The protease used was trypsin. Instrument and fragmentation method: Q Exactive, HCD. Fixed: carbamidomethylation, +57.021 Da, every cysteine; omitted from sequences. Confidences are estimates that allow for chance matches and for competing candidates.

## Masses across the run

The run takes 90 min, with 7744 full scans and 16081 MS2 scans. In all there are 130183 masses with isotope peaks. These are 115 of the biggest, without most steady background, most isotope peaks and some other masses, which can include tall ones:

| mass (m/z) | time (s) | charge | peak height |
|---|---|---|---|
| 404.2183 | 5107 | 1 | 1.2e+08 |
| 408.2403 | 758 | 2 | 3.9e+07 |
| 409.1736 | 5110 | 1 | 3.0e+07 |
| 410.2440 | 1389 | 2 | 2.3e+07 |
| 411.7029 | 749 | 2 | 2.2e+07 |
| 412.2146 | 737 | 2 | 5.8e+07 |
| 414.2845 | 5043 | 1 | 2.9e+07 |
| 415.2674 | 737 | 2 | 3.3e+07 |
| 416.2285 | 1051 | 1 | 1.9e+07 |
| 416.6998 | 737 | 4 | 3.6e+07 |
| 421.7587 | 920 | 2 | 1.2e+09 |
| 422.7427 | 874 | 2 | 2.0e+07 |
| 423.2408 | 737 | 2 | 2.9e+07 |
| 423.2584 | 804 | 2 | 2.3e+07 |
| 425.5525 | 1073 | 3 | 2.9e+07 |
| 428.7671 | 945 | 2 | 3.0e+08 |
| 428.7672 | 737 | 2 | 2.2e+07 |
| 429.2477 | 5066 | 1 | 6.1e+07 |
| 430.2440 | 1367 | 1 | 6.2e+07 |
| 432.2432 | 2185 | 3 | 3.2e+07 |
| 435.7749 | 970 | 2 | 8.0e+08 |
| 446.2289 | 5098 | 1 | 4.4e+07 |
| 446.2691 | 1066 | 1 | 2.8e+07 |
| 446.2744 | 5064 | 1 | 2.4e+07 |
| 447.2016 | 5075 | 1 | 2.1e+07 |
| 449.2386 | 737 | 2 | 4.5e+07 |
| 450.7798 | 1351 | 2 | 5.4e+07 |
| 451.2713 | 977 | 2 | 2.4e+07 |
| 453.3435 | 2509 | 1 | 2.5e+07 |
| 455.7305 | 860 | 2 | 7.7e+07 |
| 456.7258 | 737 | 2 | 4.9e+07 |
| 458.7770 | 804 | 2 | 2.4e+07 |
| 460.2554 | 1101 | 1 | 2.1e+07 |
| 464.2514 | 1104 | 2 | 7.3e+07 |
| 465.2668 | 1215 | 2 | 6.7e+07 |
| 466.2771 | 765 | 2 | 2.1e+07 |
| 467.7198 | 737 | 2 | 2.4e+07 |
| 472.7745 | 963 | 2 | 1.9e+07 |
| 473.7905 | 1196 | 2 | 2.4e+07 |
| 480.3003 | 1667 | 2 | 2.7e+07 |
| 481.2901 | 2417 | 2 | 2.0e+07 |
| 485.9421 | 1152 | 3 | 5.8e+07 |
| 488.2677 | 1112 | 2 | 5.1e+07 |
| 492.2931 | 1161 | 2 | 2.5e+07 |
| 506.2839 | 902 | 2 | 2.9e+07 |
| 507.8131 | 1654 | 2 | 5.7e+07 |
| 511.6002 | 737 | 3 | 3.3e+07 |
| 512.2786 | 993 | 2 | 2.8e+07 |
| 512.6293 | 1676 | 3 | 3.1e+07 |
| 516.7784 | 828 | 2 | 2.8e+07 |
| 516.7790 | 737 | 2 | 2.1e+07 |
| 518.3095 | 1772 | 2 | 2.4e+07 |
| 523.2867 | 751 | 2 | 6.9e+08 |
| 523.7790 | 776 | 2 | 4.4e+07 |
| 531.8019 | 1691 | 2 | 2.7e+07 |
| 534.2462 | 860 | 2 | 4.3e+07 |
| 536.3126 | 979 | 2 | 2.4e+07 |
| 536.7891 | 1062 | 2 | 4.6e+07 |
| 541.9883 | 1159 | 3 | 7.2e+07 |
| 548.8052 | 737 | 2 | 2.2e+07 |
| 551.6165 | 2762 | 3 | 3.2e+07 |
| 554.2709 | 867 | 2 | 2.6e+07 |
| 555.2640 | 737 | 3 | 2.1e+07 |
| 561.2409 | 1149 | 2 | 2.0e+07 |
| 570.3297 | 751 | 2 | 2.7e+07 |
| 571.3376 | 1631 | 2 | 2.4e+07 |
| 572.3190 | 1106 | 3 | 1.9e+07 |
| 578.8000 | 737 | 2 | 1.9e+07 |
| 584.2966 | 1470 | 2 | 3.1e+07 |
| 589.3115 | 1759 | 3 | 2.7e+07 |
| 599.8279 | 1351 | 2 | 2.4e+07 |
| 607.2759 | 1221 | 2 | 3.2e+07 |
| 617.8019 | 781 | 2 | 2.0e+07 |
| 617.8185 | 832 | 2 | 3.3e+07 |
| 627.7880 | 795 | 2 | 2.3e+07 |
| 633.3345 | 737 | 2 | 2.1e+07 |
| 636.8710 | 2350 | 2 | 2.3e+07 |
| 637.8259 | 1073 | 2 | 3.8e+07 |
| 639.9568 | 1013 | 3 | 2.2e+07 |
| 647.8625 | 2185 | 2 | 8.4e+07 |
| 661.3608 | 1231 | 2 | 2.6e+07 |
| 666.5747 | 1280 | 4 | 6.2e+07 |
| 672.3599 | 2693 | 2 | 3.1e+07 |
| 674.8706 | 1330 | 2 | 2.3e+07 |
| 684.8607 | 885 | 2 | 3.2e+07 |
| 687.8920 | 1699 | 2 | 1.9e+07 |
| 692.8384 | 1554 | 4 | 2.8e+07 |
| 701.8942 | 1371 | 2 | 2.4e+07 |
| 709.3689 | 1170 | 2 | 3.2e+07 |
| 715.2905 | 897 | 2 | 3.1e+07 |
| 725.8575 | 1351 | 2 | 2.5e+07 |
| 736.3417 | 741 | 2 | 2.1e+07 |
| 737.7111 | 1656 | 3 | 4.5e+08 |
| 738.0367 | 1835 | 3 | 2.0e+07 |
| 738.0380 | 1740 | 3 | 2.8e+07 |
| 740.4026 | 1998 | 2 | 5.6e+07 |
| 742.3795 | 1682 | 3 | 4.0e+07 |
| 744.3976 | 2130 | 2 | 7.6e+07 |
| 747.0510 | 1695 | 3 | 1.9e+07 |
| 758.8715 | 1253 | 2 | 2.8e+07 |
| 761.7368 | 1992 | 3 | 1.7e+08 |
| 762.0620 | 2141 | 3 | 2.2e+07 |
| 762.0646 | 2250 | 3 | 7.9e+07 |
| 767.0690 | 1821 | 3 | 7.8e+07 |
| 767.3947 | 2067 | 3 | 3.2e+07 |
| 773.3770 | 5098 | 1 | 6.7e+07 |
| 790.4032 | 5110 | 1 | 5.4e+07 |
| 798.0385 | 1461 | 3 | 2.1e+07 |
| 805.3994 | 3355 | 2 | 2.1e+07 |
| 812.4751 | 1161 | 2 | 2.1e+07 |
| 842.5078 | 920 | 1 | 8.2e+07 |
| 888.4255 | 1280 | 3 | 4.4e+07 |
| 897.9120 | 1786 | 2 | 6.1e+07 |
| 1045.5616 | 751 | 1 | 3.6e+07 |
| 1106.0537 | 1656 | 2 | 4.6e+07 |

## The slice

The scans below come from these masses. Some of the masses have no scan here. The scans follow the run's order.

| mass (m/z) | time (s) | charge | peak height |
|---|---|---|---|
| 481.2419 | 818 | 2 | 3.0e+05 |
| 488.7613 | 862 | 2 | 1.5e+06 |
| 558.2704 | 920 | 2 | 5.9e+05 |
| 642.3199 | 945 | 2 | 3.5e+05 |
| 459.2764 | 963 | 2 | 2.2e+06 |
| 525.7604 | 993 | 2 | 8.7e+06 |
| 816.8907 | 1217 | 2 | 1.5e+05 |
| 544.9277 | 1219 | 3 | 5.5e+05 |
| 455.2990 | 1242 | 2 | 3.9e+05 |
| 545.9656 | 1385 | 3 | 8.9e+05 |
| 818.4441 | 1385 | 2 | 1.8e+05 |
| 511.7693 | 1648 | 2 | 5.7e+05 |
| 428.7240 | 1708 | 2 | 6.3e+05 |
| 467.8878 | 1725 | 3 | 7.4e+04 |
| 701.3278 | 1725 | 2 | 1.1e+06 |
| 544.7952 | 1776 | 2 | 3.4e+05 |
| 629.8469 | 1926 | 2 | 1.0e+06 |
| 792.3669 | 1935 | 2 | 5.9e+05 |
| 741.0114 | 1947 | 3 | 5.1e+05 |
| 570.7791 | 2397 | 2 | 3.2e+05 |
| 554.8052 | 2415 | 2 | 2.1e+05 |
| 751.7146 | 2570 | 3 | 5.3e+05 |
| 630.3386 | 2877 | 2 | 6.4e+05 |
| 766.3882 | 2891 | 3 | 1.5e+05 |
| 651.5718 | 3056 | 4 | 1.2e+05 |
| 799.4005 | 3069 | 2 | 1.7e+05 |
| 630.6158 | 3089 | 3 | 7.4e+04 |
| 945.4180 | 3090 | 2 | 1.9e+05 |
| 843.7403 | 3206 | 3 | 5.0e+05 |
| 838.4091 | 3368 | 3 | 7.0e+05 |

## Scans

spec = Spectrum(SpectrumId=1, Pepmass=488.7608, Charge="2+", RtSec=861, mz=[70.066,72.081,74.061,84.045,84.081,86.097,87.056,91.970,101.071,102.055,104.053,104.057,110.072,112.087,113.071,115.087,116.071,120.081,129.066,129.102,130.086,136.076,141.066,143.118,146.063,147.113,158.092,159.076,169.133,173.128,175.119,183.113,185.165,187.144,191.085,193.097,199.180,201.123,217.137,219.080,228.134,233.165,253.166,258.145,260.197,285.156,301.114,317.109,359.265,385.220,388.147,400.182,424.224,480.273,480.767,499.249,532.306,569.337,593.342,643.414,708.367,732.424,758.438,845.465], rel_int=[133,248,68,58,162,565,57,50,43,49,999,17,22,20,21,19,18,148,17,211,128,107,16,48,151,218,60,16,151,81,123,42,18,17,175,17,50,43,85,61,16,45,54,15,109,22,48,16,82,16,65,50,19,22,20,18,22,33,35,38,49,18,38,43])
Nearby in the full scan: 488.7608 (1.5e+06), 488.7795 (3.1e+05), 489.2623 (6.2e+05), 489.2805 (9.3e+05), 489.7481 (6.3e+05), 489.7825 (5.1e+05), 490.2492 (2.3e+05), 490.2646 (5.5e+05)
Annotated peaks: 147.113 = y1 +K, 260.197 = y2 +L, 359.265 = y3 +V, 643.414 = y6 +NAV, 758.438 = y7 +D, 845.465 = y8 +S, 219.080 = b2 +MS, 129.102 = y1-H2O, 130.086 = y1-NH3, 191.085 = a2, 285.156 = internal NAV, 301.114 = internal DNA, 317.109 = internal SDN, 388.147 = internal SDNA, 400.182 = internal DNAV, 72.081 = immonium V, 84.081 = immonium K-NH3, 86.097 = immonium L/I, 87.056 = immonium N, 104.053 = immonium M
Best hit: MSDNAVVLK
Chance of being right: 99%
Other candidates: none in contention

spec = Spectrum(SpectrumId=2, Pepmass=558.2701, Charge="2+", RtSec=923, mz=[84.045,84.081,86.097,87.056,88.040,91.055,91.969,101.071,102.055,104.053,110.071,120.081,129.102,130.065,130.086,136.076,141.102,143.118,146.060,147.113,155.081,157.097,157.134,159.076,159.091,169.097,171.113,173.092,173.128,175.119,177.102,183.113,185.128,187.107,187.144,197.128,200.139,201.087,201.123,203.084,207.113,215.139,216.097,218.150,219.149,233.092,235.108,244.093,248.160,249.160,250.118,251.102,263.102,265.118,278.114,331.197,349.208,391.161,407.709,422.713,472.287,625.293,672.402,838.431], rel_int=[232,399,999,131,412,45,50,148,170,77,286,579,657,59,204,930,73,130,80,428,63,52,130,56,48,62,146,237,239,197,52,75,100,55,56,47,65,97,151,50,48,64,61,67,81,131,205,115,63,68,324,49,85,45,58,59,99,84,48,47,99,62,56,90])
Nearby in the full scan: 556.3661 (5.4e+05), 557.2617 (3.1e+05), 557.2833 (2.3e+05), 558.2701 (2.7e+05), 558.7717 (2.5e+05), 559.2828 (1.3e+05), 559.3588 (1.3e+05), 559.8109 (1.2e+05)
Annotated peaks: -
Best hit: unknown

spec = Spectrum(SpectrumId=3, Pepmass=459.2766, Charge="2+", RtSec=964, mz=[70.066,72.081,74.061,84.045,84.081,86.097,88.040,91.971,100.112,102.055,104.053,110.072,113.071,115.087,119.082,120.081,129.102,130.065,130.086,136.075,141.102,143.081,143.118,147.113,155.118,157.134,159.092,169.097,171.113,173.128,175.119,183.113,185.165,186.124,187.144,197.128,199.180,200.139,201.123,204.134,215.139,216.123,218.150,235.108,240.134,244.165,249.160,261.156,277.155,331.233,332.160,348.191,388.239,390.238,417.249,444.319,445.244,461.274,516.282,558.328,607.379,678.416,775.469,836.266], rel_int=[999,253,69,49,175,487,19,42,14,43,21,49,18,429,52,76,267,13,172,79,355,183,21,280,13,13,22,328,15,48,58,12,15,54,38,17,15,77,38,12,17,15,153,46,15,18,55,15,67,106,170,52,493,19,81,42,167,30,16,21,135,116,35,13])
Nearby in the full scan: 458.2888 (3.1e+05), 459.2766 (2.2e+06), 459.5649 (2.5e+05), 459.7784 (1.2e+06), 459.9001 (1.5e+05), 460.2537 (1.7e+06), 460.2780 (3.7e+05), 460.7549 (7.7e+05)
Annotated peaks: 147.113 = y1 +K, 218.150 = y2 +A, 331.233 = y3 +I, 444.319 = y4 +I, 607.379 = y5 +Y, 678.416 = y6 +A, 775.469 = y7 +P, 388.239 = y7++, 143.081 = b2 +AA, 240.134 = b3 +P, 129.102 = y1-H2O, 130.086 = y1-NH3, 200.139 = y2-H2O, 201.123 = y2-NH3, 115.087 = a2, 141.102 = internal AP-CO, 169.097 = internal AP, 235.108 = internal AY, 249.160 = internal YI-CO, 277.155 = internal YI, 332.160 = internal PAY, 348.191 = internal AYI, 390.238 = internal YII, 445.244 = internal PAYI, 461.274 = internal AYII, 558.328 = internal PAYII, 70.066 = immonium P, 84.081 = immonium K-NH3, 86.097 = immonium L/I, 136.075 = immonium Y
Best hit: AAPAYIIAK
Chance of being right: 99%
Other candidates: none in contention

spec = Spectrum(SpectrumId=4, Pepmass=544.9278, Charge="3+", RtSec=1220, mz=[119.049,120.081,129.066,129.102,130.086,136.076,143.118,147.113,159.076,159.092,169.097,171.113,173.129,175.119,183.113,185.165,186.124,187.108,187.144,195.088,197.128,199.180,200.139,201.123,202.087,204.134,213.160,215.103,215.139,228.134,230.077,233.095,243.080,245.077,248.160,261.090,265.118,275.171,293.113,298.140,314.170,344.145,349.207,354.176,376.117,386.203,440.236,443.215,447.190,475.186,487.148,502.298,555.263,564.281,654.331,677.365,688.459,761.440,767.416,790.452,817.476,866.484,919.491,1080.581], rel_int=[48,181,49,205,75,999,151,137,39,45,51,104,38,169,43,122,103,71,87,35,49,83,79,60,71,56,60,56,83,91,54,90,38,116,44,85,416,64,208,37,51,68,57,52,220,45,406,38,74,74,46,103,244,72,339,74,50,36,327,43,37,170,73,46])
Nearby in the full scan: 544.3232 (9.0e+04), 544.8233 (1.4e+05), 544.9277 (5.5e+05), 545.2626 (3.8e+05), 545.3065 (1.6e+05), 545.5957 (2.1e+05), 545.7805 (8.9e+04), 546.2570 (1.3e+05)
Annotated peaks: 175.119 = y1 +R, 440.236 = y4 +GHA, 555.263 = y5 +D, 654.331 = y6 +V, 767.416 = y7 +I, 866.484 = y8 +V, 1080.581 = y10 +DV, 293.113 = b2 +YE, 265.118 = a2, 185.165 = internal VI-CO, 187.108 = internal DV-CO, 195.088 = internal GH, 213.160 = internal VI, 215.103 = internal DV, 233.095 = internal EM-CO, 243.080 = internal EM-H2O, 245.077 = internal ED, 261.090 = internal EM, 314.170 = internal DVV, 344.145 = internal EDV, 376.117 = internal MED, 443.215 = internal EDVV, 475.186 = internal MEDV, 136.076 = immonium Y
Best hit: YEMEDVVIVDGHAR
Chance of being right: 99%
Other candidates: none in contention

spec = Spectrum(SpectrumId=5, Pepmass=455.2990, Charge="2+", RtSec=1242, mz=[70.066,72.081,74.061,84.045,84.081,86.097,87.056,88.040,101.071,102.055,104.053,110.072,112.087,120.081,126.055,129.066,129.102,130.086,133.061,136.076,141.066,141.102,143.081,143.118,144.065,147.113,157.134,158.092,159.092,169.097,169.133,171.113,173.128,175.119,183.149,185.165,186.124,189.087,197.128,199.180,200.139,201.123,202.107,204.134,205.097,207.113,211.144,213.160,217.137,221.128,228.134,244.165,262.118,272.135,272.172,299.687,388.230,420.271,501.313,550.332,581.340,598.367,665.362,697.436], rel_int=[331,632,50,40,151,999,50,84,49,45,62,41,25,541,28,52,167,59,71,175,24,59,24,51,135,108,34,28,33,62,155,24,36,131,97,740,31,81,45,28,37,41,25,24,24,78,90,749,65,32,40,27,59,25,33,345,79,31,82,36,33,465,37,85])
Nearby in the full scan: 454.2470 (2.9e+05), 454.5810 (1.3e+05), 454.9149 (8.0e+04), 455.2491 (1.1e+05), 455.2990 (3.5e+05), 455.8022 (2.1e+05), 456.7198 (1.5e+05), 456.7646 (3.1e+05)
Annotated peaks: 175.119 = y1 +R, 388.230 = y3 +VN, 501.313 = y4 +L, 598.367 = y5 +P, 299.687 = y5++, 697.436 = y6 +V, 213.160 = b2 +VI, 158.092 = y1-NH3, 272.135 = y2-NH3, 581.340 = y5-NH3, 185.165 = a2, 169.133 = internal VP-CO, 183.149 = internal PL-CO, 197.128 = internal VP, 211.144 = internal PL, 70.066 = immonium P, 72.081 = immonium V, 86.097 = immonium L/I, 87.056 = immonium N, 112.087 = immonium R-NH3
Best hit: VIVPLVNR
Chance of being right: 80%
Other candidates: something else [20%]

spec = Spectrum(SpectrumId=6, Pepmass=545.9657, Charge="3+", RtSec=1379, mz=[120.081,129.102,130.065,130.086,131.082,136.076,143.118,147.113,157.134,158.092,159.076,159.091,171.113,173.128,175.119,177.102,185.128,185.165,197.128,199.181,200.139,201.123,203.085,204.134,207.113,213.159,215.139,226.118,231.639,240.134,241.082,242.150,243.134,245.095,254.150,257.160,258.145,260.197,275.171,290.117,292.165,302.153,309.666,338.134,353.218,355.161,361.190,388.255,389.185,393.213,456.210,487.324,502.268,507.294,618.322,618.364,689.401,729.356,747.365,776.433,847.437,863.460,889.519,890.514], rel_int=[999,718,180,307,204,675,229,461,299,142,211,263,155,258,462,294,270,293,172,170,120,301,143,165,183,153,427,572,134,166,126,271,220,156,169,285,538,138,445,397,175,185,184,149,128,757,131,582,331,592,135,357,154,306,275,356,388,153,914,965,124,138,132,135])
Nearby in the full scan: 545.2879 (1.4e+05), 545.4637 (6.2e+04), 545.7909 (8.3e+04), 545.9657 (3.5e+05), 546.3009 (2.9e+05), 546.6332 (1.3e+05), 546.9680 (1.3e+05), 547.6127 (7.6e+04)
Annotated peaks: 147.113 = y1 +K, 275.171 = y2 +Q, 388.255 = y3 +L, 487.324 = y4 +V, 618.364 = y5 +M, 689.401 = y6 +A, 776.433 = y7 +S, 889.519 = y8 +I, 292.165 = b2 +KY, 393.213 = b3 +T, 618.322 = b5 +PQ, 309.666 = b5++, 747.365 = b6 +E, 129.102 = y1-H2O, 130.086 = y1-NH3, 257.160 = y2-H2O, 258.145 = y2-NH3, 729.356 = b6-H2O, 290.117 = internal SAM, 302.153 = internal AMV, 355.161 = internal PQE, 389.185 = internal SAMV, 456.210 = internal TPQE, 136.076 = immonium Y
Best hit: KYTPQEISAMVLQK
Chance of being right: 99%
Other candidates: none in contention

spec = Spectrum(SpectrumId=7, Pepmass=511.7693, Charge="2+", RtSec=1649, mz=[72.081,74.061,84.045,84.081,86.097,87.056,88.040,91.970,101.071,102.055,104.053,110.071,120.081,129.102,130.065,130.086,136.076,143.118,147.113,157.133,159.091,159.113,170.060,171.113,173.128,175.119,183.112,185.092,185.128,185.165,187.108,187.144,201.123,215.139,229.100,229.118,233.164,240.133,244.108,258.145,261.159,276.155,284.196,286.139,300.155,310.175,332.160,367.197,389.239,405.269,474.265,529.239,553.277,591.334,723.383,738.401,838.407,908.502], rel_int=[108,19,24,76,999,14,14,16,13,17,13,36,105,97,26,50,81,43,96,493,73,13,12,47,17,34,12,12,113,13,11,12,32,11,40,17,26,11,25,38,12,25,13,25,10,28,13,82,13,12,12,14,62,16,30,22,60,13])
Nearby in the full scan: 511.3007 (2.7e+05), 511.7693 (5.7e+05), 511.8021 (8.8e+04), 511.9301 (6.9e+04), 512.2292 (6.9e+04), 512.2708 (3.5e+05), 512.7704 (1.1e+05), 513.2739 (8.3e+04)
Annotated peaks: 147.113 = y1 +K, 310.175 = y2 +Y, 367.197 = y3 +G, 553.277 = y4 +W, 723.383 = y6 +GI, 838.407 = y7 +D, 185.128 = b2 +AL, 300.155 = b3 +D, 129.102 = y1-H2O, 130.086 = y1-NH3, 157.133 = a2, 143.118 = internal GI-CO, 171.113 = internal GI, 201.123 = internal LD-CO, 229.118 = internal LD, 244.108 = internal WG, 286.139 = internal LDG, 84.081 = immonium K-NH3, 86.097 = immonium L/I, 88.040 = immonium D, 136.076 = immonium Y, 159.091 = immonium W
Best hit: ALDGIWGYK
Chance of being right: 99%
Other candidates: none in contention

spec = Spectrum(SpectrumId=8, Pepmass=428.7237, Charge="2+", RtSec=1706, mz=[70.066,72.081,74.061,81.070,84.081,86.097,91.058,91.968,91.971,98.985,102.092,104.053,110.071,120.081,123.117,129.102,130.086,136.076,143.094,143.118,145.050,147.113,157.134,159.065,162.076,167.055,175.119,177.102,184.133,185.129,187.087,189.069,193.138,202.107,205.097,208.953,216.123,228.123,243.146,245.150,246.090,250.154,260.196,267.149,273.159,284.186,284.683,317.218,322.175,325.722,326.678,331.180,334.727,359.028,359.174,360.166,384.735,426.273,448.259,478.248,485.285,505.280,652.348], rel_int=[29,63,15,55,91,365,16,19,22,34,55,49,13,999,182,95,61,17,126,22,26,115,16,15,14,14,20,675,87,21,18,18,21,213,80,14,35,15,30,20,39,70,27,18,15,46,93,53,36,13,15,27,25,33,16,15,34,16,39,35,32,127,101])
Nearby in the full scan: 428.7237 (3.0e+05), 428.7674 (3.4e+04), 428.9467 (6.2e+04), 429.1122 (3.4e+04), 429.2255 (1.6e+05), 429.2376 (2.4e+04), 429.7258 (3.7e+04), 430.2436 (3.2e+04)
Annotated peaks: 147.113 = y1 +K, 260.196 = y2 +L, 317.218 = y3 +G, 448.259 = y4 +M, 505.280 = y5 +G, 652.348 = y6 +F, 326.678 = y6++, 205.097 = b2 +GF, 129.102 = y1-H2O, 130.086 = y1-NH3, 187.087 = b2-H2O, 177.102 = a2, 189.069 = internal GM, 246.090 = internal GMG, 359.174 = internal GMGL, 84.081 = immonium K-NH3, 86.097 = immonium L/I, 104.053 = immonium M, 120.081 = immonium F
Best hit: GFFGMGLK
Chance of being right: 99%
Other candidates: none in contention

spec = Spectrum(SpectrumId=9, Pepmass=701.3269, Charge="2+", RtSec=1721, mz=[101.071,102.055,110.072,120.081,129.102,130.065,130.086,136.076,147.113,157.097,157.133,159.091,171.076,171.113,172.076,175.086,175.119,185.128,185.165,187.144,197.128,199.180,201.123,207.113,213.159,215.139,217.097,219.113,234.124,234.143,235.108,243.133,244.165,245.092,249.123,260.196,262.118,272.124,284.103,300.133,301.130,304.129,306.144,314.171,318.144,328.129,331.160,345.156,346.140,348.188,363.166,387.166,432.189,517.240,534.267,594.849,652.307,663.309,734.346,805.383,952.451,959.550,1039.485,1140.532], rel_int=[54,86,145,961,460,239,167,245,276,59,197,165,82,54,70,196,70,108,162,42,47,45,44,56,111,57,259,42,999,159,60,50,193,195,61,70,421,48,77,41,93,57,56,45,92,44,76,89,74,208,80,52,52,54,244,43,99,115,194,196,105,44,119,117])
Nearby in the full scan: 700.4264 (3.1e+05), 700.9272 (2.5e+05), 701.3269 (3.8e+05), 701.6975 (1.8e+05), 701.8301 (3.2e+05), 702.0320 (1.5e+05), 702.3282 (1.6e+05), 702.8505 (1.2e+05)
Annotated peaks: 147.113 = y1 +K, 234.143 = y2 +S, 348.188 = y3 +N, 534.267 = y4 +W, 663.309 = y5 +E, 734.346 = y6 +A, 805.383 = y7 +A, 952.451 = y8 +F, 1039.485 = y9 +S, 1140.532 = y10 +T, 262.118 = b2 +NF, 363.166 = b3 +T, 129.102 = y1-H2O, 130.086 = y1-NH3, 331.160 = y3-NH3, 517.240 = y4-NH3, 245.092 = b2-NH3, 345.156 = b3-H2O, 346.140 = b3-NH3, 432.189 = b4-H2O, 234.124 = a2, 207.113 = internal SF-CO, 217.097 = internal SF-H2O, 219.113 = internal FA, 235.108 = internal SF, 249.123 = internal FT, 272.124 = internal AAE, 301.130 = internal WN, 306.144 = internal SFA, 387.166 = internal AEW, 102.055 = immonium E, 120.081 = immonium F, 159.091 = immonium W
Best hit: NFTSFAAEWNSK
Chance of being right: 99%
Other candidates: none in contention

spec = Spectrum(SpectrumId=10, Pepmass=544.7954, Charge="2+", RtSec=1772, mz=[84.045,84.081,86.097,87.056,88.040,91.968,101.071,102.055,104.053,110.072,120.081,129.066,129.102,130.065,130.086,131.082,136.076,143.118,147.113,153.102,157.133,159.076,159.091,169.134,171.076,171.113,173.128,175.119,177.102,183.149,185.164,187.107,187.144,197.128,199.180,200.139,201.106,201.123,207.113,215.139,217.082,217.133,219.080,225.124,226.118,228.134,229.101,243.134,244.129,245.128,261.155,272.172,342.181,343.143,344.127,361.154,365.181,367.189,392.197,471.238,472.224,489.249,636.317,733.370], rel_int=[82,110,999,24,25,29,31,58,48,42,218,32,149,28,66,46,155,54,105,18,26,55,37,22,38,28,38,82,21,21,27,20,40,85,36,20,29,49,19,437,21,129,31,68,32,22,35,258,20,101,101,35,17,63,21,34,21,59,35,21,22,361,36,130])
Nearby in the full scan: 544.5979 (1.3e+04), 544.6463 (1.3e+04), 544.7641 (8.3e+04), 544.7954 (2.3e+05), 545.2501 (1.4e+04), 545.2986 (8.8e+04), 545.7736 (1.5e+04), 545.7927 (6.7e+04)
Annotated peaks: 147.113 = y1 +K, 261.155 = y2 +N, 392.197 = y3 +M, 489.249 = y4 +P, 245.128 = y4++, 636.317 = y5 +F, 733.370 = y6 +P, 367.189 = y6++, 243.134 = b2 +EI, 129.102 = y1-H2O, 130.086 = y1-NH3, 244.129 = y2-NH3, 471.238 = y4-H2O, 472.224 = y4-NH3, 225.124 = b2-H2O, 102.055 = a1, 215.139 = a2, 201.106 = internal PM-CO, 229.101 = internal PM, 342.181 = internal PFP, 343.143 = internal PMN, 84.045 = immonium E-H2O, 84.081 = immonium K-NH3, 86.097 = immonium L/I, 87.056 = immonium N, 104.053 = immonium M, 120.081 = immonium F
Best hit: EIIPFPMNK
Chance of being right: 99%
Other candidates: none in contention

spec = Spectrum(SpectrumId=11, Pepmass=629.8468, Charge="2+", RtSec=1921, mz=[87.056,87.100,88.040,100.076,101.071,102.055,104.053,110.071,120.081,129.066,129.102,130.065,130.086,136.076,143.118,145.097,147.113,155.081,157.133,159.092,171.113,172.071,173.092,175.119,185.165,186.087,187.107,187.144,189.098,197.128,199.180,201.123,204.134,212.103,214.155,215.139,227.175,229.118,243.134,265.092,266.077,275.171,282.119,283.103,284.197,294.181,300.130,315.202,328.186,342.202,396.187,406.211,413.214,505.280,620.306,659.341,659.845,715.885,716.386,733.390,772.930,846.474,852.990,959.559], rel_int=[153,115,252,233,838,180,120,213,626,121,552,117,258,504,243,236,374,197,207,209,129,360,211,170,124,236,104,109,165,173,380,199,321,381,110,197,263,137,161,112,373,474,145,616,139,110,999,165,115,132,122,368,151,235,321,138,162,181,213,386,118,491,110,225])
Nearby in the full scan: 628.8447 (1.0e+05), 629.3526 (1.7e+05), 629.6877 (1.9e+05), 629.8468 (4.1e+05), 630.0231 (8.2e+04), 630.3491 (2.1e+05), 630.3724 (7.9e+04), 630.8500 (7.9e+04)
Annotated peaks: 147.113 = y1 +K, 204.134 = y2 +G, 275.171 = y3 +A, 406.211 = y4 +M, 505.280 = y5 +V, 620.306 = y6 +D, 733.390 = y7 +L, 846.474 = y8 +L, 959.559 = y9 +I, 172.071 = b2 +NG, 300.130 = b3 +Q, 413.214 = b4 +I, 129.102 = y1-H2O, 130.086 = y1-NH3, 187.107 = y2-NH3, 282.119 = b3-H2O, 283.103 = b3-NH3, 396.187 = b4-NH3, 87.056 = a1, 328.186 = internal LDV, 342.202 = internal LLD, 88.040 = immonium D, 101.071 = immonium Q, 104.053 = immonium M
Best hit: NGQILLDVMAGK
Chance of being right: 99%
Other candidates: none in contention

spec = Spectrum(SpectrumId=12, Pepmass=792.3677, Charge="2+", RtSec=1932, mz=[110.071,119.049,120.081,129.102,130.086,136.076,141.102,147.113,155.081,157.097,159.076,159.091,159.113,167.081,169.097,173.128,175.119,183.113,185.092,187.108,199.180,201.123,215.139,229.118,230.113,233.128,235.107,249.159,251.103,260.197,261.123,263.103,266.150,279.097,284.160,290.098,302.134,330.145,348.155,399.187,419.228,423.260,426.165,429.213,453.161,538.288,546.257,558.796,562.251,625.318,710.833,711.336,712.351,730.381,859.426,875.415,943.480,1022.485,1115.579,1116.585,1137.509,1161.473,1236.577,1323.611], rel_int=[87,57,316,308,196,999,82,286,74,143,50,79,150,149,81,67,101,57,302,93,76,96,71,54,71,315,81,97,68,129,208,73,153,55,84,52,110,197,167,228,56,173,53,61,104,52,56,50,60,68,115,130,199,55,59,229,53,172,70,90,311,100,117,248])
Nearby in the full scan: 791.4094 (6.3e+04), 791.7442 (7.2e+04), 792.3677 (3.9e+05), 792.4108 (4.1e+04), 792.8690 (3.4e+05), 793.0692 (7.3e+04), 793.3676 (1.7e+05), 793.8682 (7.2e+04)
Annotated peaks: 147.113 = y1 +K, 260.197 = y2 +I, 423.260 = y3 +Y, 538.288 = y4 +D, 625.318 = y5 +S, 712.351 = y6 +S, 875.415 = y7 +Y, 1022.485 = y8 +F, 1137.509 = y9 +D, 1236.577 = y10 +V, 1323.611 = y11 +S, 710.833 = y12++ +P, 261.123 = b2 +YP, 348.155 = b3 +S, 562.251 = b5 +VD, 1161.473 = b10, 129.102 = y1-H2O, 130.086 = y1-NH3, 330.145 = b3-H2O, 429.213 = b4-H2O, 233.128 = a2, 157.097 = internal PS-CO, 159.113 = internal SV-CO, 167.081 = internal PS-H2O, 169.097 = internal SV-H2O, 185.092 = internal PS, 187.108 = internal SV, 235.107 = internal DF-CO, 251.103 = internal YS, 263.103 = internal DF, 266.150 = internal PSV-H2O, 279.097 = internal DY, 284.160 = internal PSV, 290.098 = internal SSD, 302.134 = internal SVD, 399.187 = internal PSVD, 426.165 = internal DFY, 453.161 = internal YSSD, 546.257 = internal PSVDF, 120.081 = immonium F, 136.076 = immonium Y, 711.336 = y12++ M+1
Best hit: YPSVDFYSSDYIK
Chance of being right: 99%
Other candidates: none in contention

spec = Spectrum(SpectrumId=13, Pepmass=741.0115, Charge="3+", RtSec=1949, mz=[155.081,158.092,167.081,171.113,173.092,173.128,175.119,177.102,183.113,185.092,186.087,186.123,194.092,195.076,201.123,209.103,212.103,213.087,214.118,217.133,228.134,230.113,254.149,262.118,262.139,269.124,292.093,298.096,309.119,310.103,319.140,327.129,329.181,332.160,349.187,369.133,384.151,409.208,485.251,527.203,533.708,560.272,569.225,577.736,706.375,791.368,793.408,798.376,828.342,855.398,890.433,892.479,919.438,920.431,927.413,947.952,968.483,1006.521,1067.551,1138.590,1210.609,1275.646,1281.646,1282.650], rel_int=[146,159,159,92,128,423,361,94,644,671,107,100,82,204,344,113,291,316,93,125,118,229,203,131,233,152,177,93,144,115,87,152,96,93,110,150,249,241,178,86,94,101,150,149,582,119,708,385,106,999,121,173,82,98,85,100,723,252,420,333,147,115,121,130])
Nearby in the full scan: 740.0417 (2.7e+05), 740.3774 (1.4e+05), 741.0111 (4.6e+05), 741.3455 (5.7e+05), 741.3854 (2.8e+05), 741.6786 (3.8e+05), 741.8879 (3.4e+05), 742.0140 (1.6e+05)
Annotated peaks: 175.119 = y1 +R, 485.251 = y3 +YF, 798.376 = y6 +PSE, 855.398 = y7 +G, 968.483 = y8 +L, 1067.551 = y9 +V, 1138.590 = y10 +A, 1275.646 = y11 +H, 919.438 = y16++, 947.952 = y17++ +G, 213.087 = b2 +DP, 327.129 = b3 +N, 384.151 = b4 +G, 577.736 = b11++, 158.092 = y1-NH3, 195.076 = b2-H2O, 309.119 = b3-H2O, 310.103 = b3-NH3, 533.708 = b10-NH3++, 569.225 = b11-NH3++, 185.092 = a2, 155.081 = internal GP, 171.113 = internal AV, 209.103 = internal HA, 212.103 = internal PN, 269.124 = internal PNG, 298.096 = internal CH, 332.160 = internal PFS, 369.133 = internal ACH
Best hit: DPNGPFSACHAVLGPSEYFR
Chance of being right: 99%
Other candidates: none in contention

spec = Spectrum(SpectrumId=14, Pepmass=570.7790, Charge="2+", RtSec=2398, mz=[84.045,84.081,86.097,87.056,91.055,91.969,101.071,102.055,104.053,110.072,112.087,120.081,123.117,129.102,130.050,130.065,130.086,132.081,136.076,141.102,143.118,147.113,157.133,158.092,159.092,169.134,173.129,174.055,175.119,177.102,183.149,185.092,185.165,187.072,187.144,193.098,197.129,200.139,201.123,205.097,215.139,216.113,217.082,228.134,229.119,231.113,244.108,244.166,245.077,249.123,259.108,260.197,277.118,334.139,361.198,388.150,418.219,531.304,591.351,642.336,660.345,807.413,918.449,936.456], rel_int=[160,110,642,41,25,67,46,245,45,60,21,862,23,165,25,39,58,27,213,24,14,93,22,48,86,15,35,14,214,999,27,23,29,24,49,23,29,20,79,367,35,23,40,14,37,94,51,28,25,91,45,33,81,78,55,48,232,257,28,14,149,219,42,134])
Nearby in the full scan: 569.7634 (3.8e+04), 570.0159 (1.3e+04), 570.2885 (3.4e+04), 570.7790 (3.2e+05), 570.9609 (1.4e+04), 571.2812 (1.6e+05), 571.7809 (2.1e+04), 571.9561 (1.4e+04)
Annotated peaks: 175.119 = y1 +R, 361.198 = y2 +W, 418.219 = y3 +G, 531.304 = y4 +L, 660.345 = y5 +E, 807.413 = y6 +F, 936.456 = y7 +E, 205.097 = b2 +GF, 334.139 = b3 +E, 158.092 = y1-NH3, 642.336 = y5-H2O, 918.449 = y7-H2O, 177.102 = a2, 216.113 = internal GW-CO, 244.108 = internal GW, 249.123 = internal FE-CO, 259.108 = internal FE-H2O, 277.118 = internal FE, 84.045 = immonium E-H2O, 86.097 = immonium L/I, 102.055 = immonium E, 112.087 = immonium R-NH3, 120.081 = immonium F, 159.092 = immonium W
Best hit: GFEFELGWR
Chance of being right: 99%
Other candidates: none in contention

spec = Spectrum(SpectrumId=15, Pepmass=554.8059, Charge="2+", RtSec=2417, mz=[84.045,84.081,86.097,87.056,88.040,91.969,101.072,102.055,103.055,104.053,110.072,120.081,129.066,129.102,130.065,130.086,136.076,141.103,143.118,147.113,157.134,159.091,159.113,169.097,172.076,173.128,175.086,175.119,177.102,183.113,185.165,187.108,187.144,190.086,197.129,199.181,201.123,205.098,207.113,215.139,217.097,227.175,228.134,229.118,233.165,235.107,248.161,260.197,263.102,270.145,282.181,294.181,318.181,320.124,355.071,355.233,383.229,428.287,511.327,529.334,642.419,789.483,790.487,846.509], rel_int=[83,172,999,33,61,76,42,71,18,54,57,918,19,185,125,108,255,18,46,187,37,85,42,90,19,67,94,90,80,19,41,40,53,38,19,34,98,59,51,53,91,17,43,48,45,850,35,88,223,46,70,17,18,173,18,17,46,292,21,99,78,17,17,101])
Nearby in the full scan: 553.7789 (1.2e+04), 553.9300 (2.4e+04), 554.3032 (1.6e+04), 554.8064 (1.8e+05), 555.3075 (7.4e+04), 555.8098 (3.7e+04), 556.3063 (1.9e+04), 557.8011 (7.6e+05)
Annotated peaks: 147.113 = y1 +K, 260.197 = y2 +L, 428.287 = y4 +PA, 529.334 = y5 +T, 642.419 = y6 +I, 789.483 = y7 +F, 846.509 = y8 +G, 263.102 = b2 +DF, 320.124 = b3 +G, 129.102 = y1-H2O, 130.086 = y1-NH3, 511.327 = y5-H2O, 88.040 = a1, 235.107 = a2, 141.103 = internal PA-CO, 169.097 = internal PA, 177.102 = internal FG-CO, 187.144 = internal IT-CO, 197.129 = internal IT-H2O, 205.098 = internal FG, 215.139 = internal IT, 270.145 = internal TPA, 282.181 = internal PAL, 318.181 = internal GFI, 383.229 = internal ITPA, 84.081 = immonium K-NH3, 86.097 = immonium L/I, 120.081 = immonium F, 790.487 = y7 M+1
Best hit: DFGFITPALK
Chance of being right: 99%
Other candidates: none in contention

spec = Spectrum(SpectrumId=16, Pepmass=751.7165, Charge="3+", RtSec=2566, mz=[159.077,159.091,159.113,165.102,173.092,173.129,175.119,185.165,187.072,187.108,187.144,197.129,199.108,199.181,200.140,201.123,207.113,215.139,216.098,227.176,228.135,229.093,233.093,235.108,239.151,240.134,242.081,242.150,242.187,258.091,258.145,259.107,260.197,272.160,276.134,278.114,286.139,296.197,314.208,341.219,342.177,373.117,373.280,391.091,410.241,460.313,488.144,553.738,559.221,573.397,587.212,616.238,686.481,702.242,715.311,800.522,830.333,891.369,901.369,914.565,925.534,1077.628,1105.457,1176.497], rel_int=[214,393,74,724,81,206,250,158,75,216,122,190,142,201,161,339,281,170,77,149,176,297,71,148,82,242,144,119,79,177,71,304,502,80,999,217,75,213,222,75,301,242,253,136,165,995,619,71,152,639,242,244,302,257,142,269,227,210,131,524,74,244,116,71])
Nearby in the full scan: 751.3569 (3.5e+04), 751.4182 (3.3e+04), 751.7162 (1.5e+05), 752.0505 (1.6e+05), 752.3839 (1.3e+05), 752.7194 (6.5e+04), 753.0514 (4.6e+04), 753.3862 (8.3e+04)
Annotated peaks: -
Best hit: none found

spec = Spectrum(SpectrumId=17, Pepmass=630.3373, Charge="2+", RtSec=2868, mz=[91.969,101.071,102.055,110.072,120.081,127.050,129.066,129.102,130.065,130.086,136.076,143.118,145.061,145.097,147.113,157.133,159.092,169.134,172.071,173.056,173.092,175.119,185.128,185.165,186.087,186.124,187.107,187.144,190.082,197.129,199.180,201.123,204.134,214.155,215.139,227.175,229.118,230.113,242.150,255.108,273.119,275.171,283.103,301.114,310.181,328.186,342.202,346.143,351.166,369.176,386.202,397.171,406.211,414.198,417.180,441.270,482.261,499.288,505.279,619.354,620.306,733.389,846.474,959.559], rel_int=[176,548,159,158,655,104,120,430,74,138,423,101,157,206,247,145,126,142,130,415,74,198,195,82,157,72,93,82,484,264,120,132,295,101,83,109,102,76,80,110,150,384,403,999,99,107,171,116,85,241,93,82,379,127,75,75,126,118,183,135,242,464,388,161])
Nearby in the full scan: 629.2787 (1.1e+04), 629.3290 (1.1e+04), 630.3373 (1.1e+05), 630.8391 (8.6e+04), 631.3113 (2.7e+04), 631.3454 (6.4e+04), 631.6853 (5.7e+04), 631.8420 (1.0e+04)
Compared with scan 11, this peptide measures about 0.98 Da heavier. Recurring here: that scan's y2, y3, y4, y5, y6, y7, y8 and y9. Moved by the same mass: scan 11's b2 to 173.056, b3 to 301.114, b4 to 414.198.
Annotated peaks: 147.113 = y1 +K, 204.134 = y2 +G, 275.171 = y3 +A, 406.211 = y4 +M, 505.279 = y5 +V, 620.306 = y6 +D, 733.389 = y7 +L, 846.474 = y8 +L, 959.559 = y9 +I, 173.056 = b2 +N(deam)G, 301.114 = b3 +Q, 414.198 = b4 +I, 129.102 = y1-H2O, 130.086 = y1-NH3, 186.124 = y2-H2O, 187.107 = y2-NH3, 283.103 = b3-H2O, 397.171 = b4-NH3, 145.061 = a2, 273.119 = a3, 386.202 = a4, 129.066 = internal AG, 186.087 = internal GQ, 199.180 = internal IL-CO, 201.123 = internal LD-CO, 214.155 = internal QI-CO, 227.175 = internal IL, 229.118 = internal LD, 242.150 = internal QI, 328.186 = internal LDV, 342.202 = internal LLD, 346.143 = internal DVM, 417.180 = internal DVMA, 441.270 = internal LLDV, 101.071 = immonium Q
Best hit: N(deam)GQILLDVMAGK
Chance of being right: 95%
Other candidates: none in contention

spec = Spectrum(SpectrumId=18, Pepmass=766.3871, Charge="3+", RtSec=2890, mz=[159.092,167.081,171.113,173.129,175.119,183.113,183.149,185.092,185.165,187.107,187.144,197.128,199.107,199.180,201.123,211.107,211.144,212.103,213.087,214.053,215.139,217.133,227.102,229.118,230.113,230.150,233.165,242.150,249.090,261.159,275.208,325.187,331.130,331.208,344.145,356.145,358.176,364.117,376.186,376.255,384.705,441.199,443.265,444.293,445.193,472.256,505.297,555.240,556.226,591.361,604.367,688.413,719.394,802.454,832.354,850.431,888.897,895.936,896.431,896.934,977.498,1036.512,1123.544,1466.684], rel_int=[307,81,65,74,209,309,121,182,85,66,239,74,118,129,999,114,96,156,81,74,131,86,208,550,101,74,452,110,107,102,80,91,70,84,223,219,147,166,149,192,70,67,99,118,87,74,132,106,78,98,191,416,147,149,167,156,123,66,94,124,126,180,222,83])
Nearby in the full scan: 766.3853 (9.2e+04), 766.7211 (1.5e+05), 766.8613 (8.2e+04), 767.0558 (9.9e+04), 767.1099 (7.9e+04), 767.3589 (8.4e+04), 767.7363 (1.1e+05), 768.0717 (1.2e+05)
Annotated peaks: 275.208 = y2 +KK, 376.255 = y3 +T, 505.297 = y4 +E, 604.367 = y5 +V, 719.394 = y6 +D, 850.431 = y7 +M, 1036.512 = y8 +W, 1123.544 = y9 +S, 1466.684 = y12 +DDL, 229.118 = b2 +EV, 376.186 = b3 +F, 895.936 = y15-H2O++, 896.431 = y15-NH3++, 211.107 = b2-H2O, 358.176 = b3-H2O, 201.123 = a2, 344.145 = internal LDD, 445.193 = internal TLDD, 159.092 = immonium W, 896.934 = y15-NH3++ M+1
Best hit: EVFIQTLDDLSWMDVETKK
Chance of being right: 99%
Other candidates: none in contention

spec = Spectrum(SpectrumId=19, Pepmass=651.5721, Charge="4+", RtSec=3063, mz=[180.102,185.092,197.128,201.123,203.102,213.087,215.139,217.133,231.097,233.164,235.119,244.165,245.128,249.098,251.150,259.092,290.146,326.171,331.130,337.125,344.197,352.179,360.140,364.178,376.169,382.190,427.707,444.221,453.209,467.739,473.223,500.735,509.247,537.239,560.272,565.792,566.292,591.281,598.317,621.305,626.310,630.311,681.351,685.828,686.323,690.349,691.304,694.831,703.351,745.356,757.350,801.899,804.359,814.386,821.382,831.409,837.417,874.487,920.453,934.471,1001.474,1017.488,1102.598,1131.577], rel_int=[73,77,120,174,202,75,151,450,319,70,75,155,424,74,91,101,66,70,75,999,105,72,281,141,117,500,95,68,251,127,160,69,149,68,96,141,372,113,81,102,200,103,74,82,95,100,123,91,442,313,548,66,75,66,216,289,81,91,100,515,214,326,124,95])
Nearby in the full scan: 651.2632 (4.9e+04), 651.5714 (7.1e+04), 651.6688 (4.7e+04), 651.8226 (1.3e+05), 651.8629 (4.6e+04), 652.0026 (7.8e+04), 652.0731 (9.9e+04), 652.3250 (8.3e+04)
Annotated peaks: 290.146 = y2 +DR, 453.209 = y3 +Y, 566.292 = y4 +I, 703.351 = y5 +H, 352.179 = y5++, 235.119 = y5+++, 831.409 = y6 +Q, 1017.488 = y7 +W, 509.247 = y7++, 565.792 = y8++ +L, 630.311 = y9++ +E, 694.831 = y10++ +E, 745.356 = y11++ +T, 801.899 = y12++ +I, 245.128 = b2 +ML, 382.190 = b3 +H, 626.310 = b5 +PF, 757.350 = b6 +M, 427.707 = b7++ +P, 1001.474 = b8 +F, 686.323 = y5-NH3, 814.386 = y6-NH3, 500.735 = y7-NH3++, 621.305 = y9-H2O++, 685.828 = y10-H2O++, 364.178 = b3-H2O, 598.317 = a5, 197.128 = internal IT-H2O, 203.102 = internal TE-CO, 213.087 = internal TE-H2O, 215.139 = internal IT, 231.097 = internal TE, 251.150 = internal LH, 259.092 = internal EE, 360.140 = internal TEE, 376.169 = internal PFM, 473.223 = internal PFMP
Best hit: MLHPFMPFITEELWQHIYDR
Chance of being right: 99%
Other candidates: none in contention
Probably mixed in: LM(ox)EFLGNVVPFVSEMPK (3+), giving 244.165 = y2, 537.239 = b4, 591.281 = y5, 690.349 = y6, 821.382 = b7, 837.417 = y7, 920.453 = b8, 934.471 = y8

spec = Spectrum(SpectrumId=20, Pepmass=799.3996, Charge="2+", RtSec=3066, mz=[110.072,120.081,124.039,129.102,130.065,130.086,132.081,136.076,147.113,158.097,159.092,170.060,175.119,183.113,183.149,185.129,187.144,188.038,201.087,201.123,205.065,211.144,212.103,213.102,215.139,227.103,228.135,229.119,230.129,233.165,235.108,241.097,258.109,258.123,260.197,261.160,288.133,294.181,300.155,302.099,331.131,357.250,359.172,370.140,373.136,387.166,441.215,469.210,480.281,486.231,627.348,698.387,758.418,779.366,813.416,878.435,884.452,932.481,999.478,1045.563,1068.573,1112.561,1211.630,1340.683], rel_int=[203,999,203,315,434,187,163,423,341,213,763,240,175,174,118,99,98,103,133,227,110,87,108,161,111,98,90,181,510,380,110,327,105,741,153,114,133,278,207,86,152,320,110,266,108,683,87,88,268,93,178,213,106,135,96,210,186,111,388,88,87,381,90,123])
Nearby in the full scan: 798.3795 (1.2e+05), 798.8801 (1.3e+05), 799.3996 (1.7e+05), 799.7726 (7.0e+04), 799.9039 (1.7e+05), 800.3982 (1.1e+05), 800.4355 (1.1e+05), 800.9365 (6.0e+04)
Annotated peaks: 147.113 = y1 +K, 294.181 = y2 +F, 480.281 = y4 +SV, 627.348 = y5 +F, 698.387 = y6 +A, 813.416 = y7 +D, 884.452 = y8 +A, 999.478 = y9 +D, 1112.561 = y10 +L, 1211.630 = y11 +V, 1340.683 = y12 +E, 258.123 = b2 +WA, 387.166 = b3 +E, 486.231 = b4 +V, 129.102 = y1-H2O, 130.086 = y1-NH3, 230.129 = a2, 359.172 = a3, 201.087 = internal AE, 201.123 = internal EV-CO, 229.119 = internal EV, 235.108 = internal FS, 258.109 = internal ADA, 300.155 = internal AEV, 302.099 = internal DAD, 373.136 = internal DADA, 120.081 = immonium F, 159.092 = immonium W
Best hit: WAEVLDADAFSVFK
Chance of being right: 99%
Other candidates: none in contention

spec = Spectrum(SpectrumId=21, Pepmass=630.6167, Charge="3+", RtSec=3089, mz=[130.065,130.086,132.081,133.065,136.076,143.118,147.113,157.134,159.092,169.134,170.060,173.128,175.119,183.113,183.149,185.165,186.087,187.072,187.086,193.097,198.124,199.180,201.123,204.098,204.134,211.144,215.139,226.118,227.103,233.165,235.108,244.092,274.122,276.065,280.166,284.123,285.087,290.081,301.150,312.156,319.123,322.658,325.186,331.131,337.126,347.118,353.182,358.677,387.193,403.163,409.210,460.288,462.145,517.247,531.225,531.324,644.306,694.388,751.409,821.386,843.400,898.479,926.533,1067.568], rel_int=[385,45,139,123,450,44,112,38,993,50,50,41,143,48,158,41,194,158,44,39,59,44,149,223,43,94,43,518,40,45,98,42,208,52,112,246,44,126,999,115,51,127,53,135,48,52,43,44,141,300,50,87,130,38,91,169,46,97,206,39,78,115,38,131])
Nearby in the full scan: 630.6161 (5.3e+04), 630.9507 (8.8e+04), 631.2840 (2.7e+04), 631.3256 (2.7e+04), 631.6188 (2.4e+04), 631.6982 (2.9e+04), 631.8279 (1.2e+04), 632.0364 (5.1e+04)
Annotated peaks: 204.098 = y2 +QG, 301.150 = y3 +P, 274.122 = b2 +IC, 403.163 = b3 +E, 644.306 = b5 +IQ, 843.400 = b8 +AGA, 186.087 = y2-H2O, 187.072 = y2-NH3, 284.123 = y3-NH3, 325.186 = internal VPQ, 462.145 = internal WDC, 531.225 = internal CEIQ, 159.092 = immonium W
Best hit: ICEIQAGAWDCWVPQG
Chance of being right: 90%
Other candidates: none in contention

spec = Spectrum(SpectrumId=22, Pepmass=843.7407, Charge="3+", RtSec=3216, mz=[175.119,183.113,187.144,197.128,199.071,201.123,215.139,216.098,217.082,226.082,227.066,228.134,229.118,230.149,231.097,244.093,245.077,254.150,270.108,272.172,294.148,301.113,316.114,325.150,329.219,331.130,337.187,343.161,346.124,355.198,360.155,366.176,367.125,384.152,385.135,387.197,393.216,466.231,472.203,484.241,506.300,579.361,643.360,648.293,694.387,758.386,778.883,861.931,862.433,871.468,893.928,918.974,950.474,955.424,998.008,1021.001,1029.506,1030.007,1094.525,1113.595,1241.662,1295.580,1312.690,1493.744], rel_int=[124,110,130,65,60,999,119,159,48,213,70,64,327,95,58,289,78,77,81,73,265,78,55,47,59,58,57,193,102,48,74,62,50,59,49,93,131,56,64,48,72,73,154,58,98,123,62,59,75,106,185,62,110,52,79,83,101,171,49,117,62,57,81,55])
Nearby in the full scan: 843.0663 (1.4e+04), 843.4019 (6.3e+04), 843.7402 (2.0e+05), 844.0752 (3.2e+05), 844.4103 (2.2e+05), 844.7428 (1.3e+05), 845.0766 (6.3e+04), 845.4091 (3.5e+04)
Annotated peaks: 294.148 = y2 +M(ox)K, 393.216 = y3 +V, 506.300 = y4 +L, 643.360 = y5 +H, 758.386 = y6 +D, 871.468 = y7 +I, 1113.595 = y9 +EL, 1241.662 = y10 +Q, 1312.690 = y11 +A, 778.883 = y13++ +DE, 893.928 = y15++ +TE, 950.474 = y16++ +L, 1029.506 = y18++ +GT, 229.118 = b2 +DL, 343.161 = b3 +N, 472.203 = b4 +E, 230.149 = y2-CH4SO, 329.219 = y3-CH4SO, 579.361 = y5-CH4SO, 694.387 = y6-CH4SO, 861.931 = y15-CH4SO++, 325.150 = b3-H2O, 201.123 = a2, 187.144 = internal TL-CO, 197.128 = internal TL-H2O, 215.139 = internal TL, 216.098 = internal NE-CO, 217.082 = internal ED-CO, 226.082 = internal NE-H2O, 227.066 = internal ED-H2O, 228.134 = internal LN, 231.097 = internal TE, 244.093 = internal NE, 245.077 = internal ED, 301.113 = internal NEG, 316.114 = internal DEA, 346.124 = internal TED, 366.176 = internal IDH, 862.433 = y15-CH4SO++ M+1, 1030.007 = y18++ M+1
Best hit: DLNEGTLTEDEAQELIDHLVM(ox)K
Chance of being right: 99%
Other candidates: none in contention

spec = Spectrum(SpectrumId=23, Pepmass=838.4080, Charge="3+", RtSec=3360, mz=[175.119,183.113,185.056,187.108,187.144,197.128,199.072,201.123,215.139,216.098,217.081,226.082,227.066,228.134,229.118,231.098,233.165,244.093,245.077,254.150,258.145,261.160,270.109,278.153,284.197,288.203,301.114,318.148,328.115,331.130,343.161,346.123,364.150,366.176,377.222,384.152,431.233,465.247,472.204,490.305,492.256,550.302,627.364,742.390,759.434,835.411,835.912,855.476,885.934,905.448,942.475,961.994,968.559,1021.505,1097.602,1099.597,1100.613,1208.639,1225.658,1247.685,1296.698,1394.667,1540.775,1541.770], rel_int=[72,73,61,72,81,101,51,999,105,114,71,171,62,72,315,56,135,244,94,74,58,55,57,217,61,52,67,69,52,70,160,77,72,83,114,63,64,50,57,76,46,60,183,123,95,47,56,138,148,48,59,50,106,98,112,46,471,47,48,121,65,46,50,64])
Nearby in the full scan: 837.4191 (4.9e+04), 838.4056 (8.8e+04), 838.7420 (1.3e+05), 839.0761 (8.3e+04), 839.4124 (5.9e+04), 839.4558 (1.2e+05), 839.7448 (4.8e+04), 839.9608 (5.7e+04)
Relative to scan 22, the neutral mass is about 16.00 Da lighter. The peaks in common include that scan's b2, b3 and b4. Moved by the same mass: that scan's y2 to 278.153, y3 to 377.222, y4 to 490.305, y5 to 627.364, y6 to 742.390.
Annotated peaks: 278.153 = y2 +MK, 377.222 = y3 +V, 490.305 = y4 +L, 627.364 = y5 +H, 742.390 = y6 +D, 855.476 = y7 +I, 968.559 = y8 +L, 1097.602 = y9 +E, 1225.658 = y10 +Q, 1296.698 = y11 +A, 1540.775 = y13 +DE, 835.411 = y14++ +E, 885.934 = y15++ +T, 942.475 = y16++ +L, 1021.505 = y18++ +GT, 229.118 = b2 +DL, 343.161 = b3 +N, 472.204 = b4 +E, 1208.639 = y10-NH3, 201.123 = a2, 187.144 = internal TL-CO, 197.128 = internal TL-H2O, 215.139 = internal TL, 216.098 = internal NE-CO, 217.081 = internal ED-CO, 226.082 = internal NE-H2O, 227.066 = internal ED-H2O, 228.134 = internal LN, 231.098 = internal TE, 244.093 = internal NE, 245.077 = internal ED, 301.114 = internal NEG, 328.115 = internal TED-H2O, 346.123 = internal TED, 366.176 = internal IDH, 465.247 = internal DHLV, 835.912 = y14++ M+1, 1541.770 = y13 M+1
Best hit: DLNEGTLTEDEAQELIDHLVMK
Chance of being right: 99%
Other candidates: none in contention

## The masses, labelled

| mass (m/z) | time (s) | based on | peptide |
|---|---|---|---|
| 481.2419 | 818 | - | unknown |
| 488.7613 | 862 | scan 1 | MSDNAVVLK |
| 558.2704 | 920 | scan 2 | unknown |
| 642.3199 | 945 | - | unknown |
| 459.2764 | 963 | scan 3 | AAPAYIIAK |
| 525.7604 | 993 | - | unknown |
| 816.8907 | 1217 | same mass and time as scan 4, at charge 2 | YEMEDVVIVDGHAR |
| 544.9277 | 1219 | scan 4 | YEMEDVVIVDGHAR |
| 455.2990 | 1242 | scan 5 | VIVPLVNR (uncertain) |
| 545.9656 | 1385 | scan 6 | KYTPQEISAMVLQK |
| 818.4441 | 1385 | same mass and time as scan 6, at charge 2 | KYTPQEISAMVLQK |
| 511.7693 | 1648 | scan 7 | ALDGIWGYK |
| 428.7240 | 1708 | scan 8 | GFFGMGLK |
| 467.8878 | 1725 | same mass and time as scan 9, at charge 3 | NFTSFAAEWNSK |
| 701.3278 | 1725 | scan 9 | NFTSFAAEWNSK |
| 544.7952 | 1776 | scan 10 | EIIPFPMNK |
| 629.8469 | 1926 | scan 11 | NGQILLDVMAGK |
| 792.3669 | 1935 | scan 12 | YPSVDFYSSDYIK |
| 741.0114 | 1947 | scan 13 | DPNGPFSACHAVLGPSEYFR |
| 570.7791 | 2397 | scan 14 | GFEFELGWR |
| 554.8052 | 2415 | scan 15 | DFGFITPALK |
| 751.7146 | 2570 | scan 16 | unknown |
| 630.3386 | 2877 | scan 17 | N(deam)GQILLDVMAGK |
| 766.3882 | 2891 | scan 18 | EVFIQTLDDLSWMDVETKK |
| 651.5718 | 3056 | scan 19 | MLHPFMPFITEELWQHIYDR |
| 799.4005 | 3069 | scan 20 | WAEVLDADAFSVFK |
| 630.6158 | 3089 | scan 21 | ICEIQAGAWDCWVPQG |
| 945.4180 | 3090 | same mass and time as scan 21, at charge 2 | ICEIQAGAWDCWVPQG |
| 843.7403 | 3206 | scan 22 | DLNEGTLTEDEAQELIDHLVM(ox)K |
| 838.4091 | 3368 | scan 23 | DLNEGTLTEDEAQELIDHLVMK |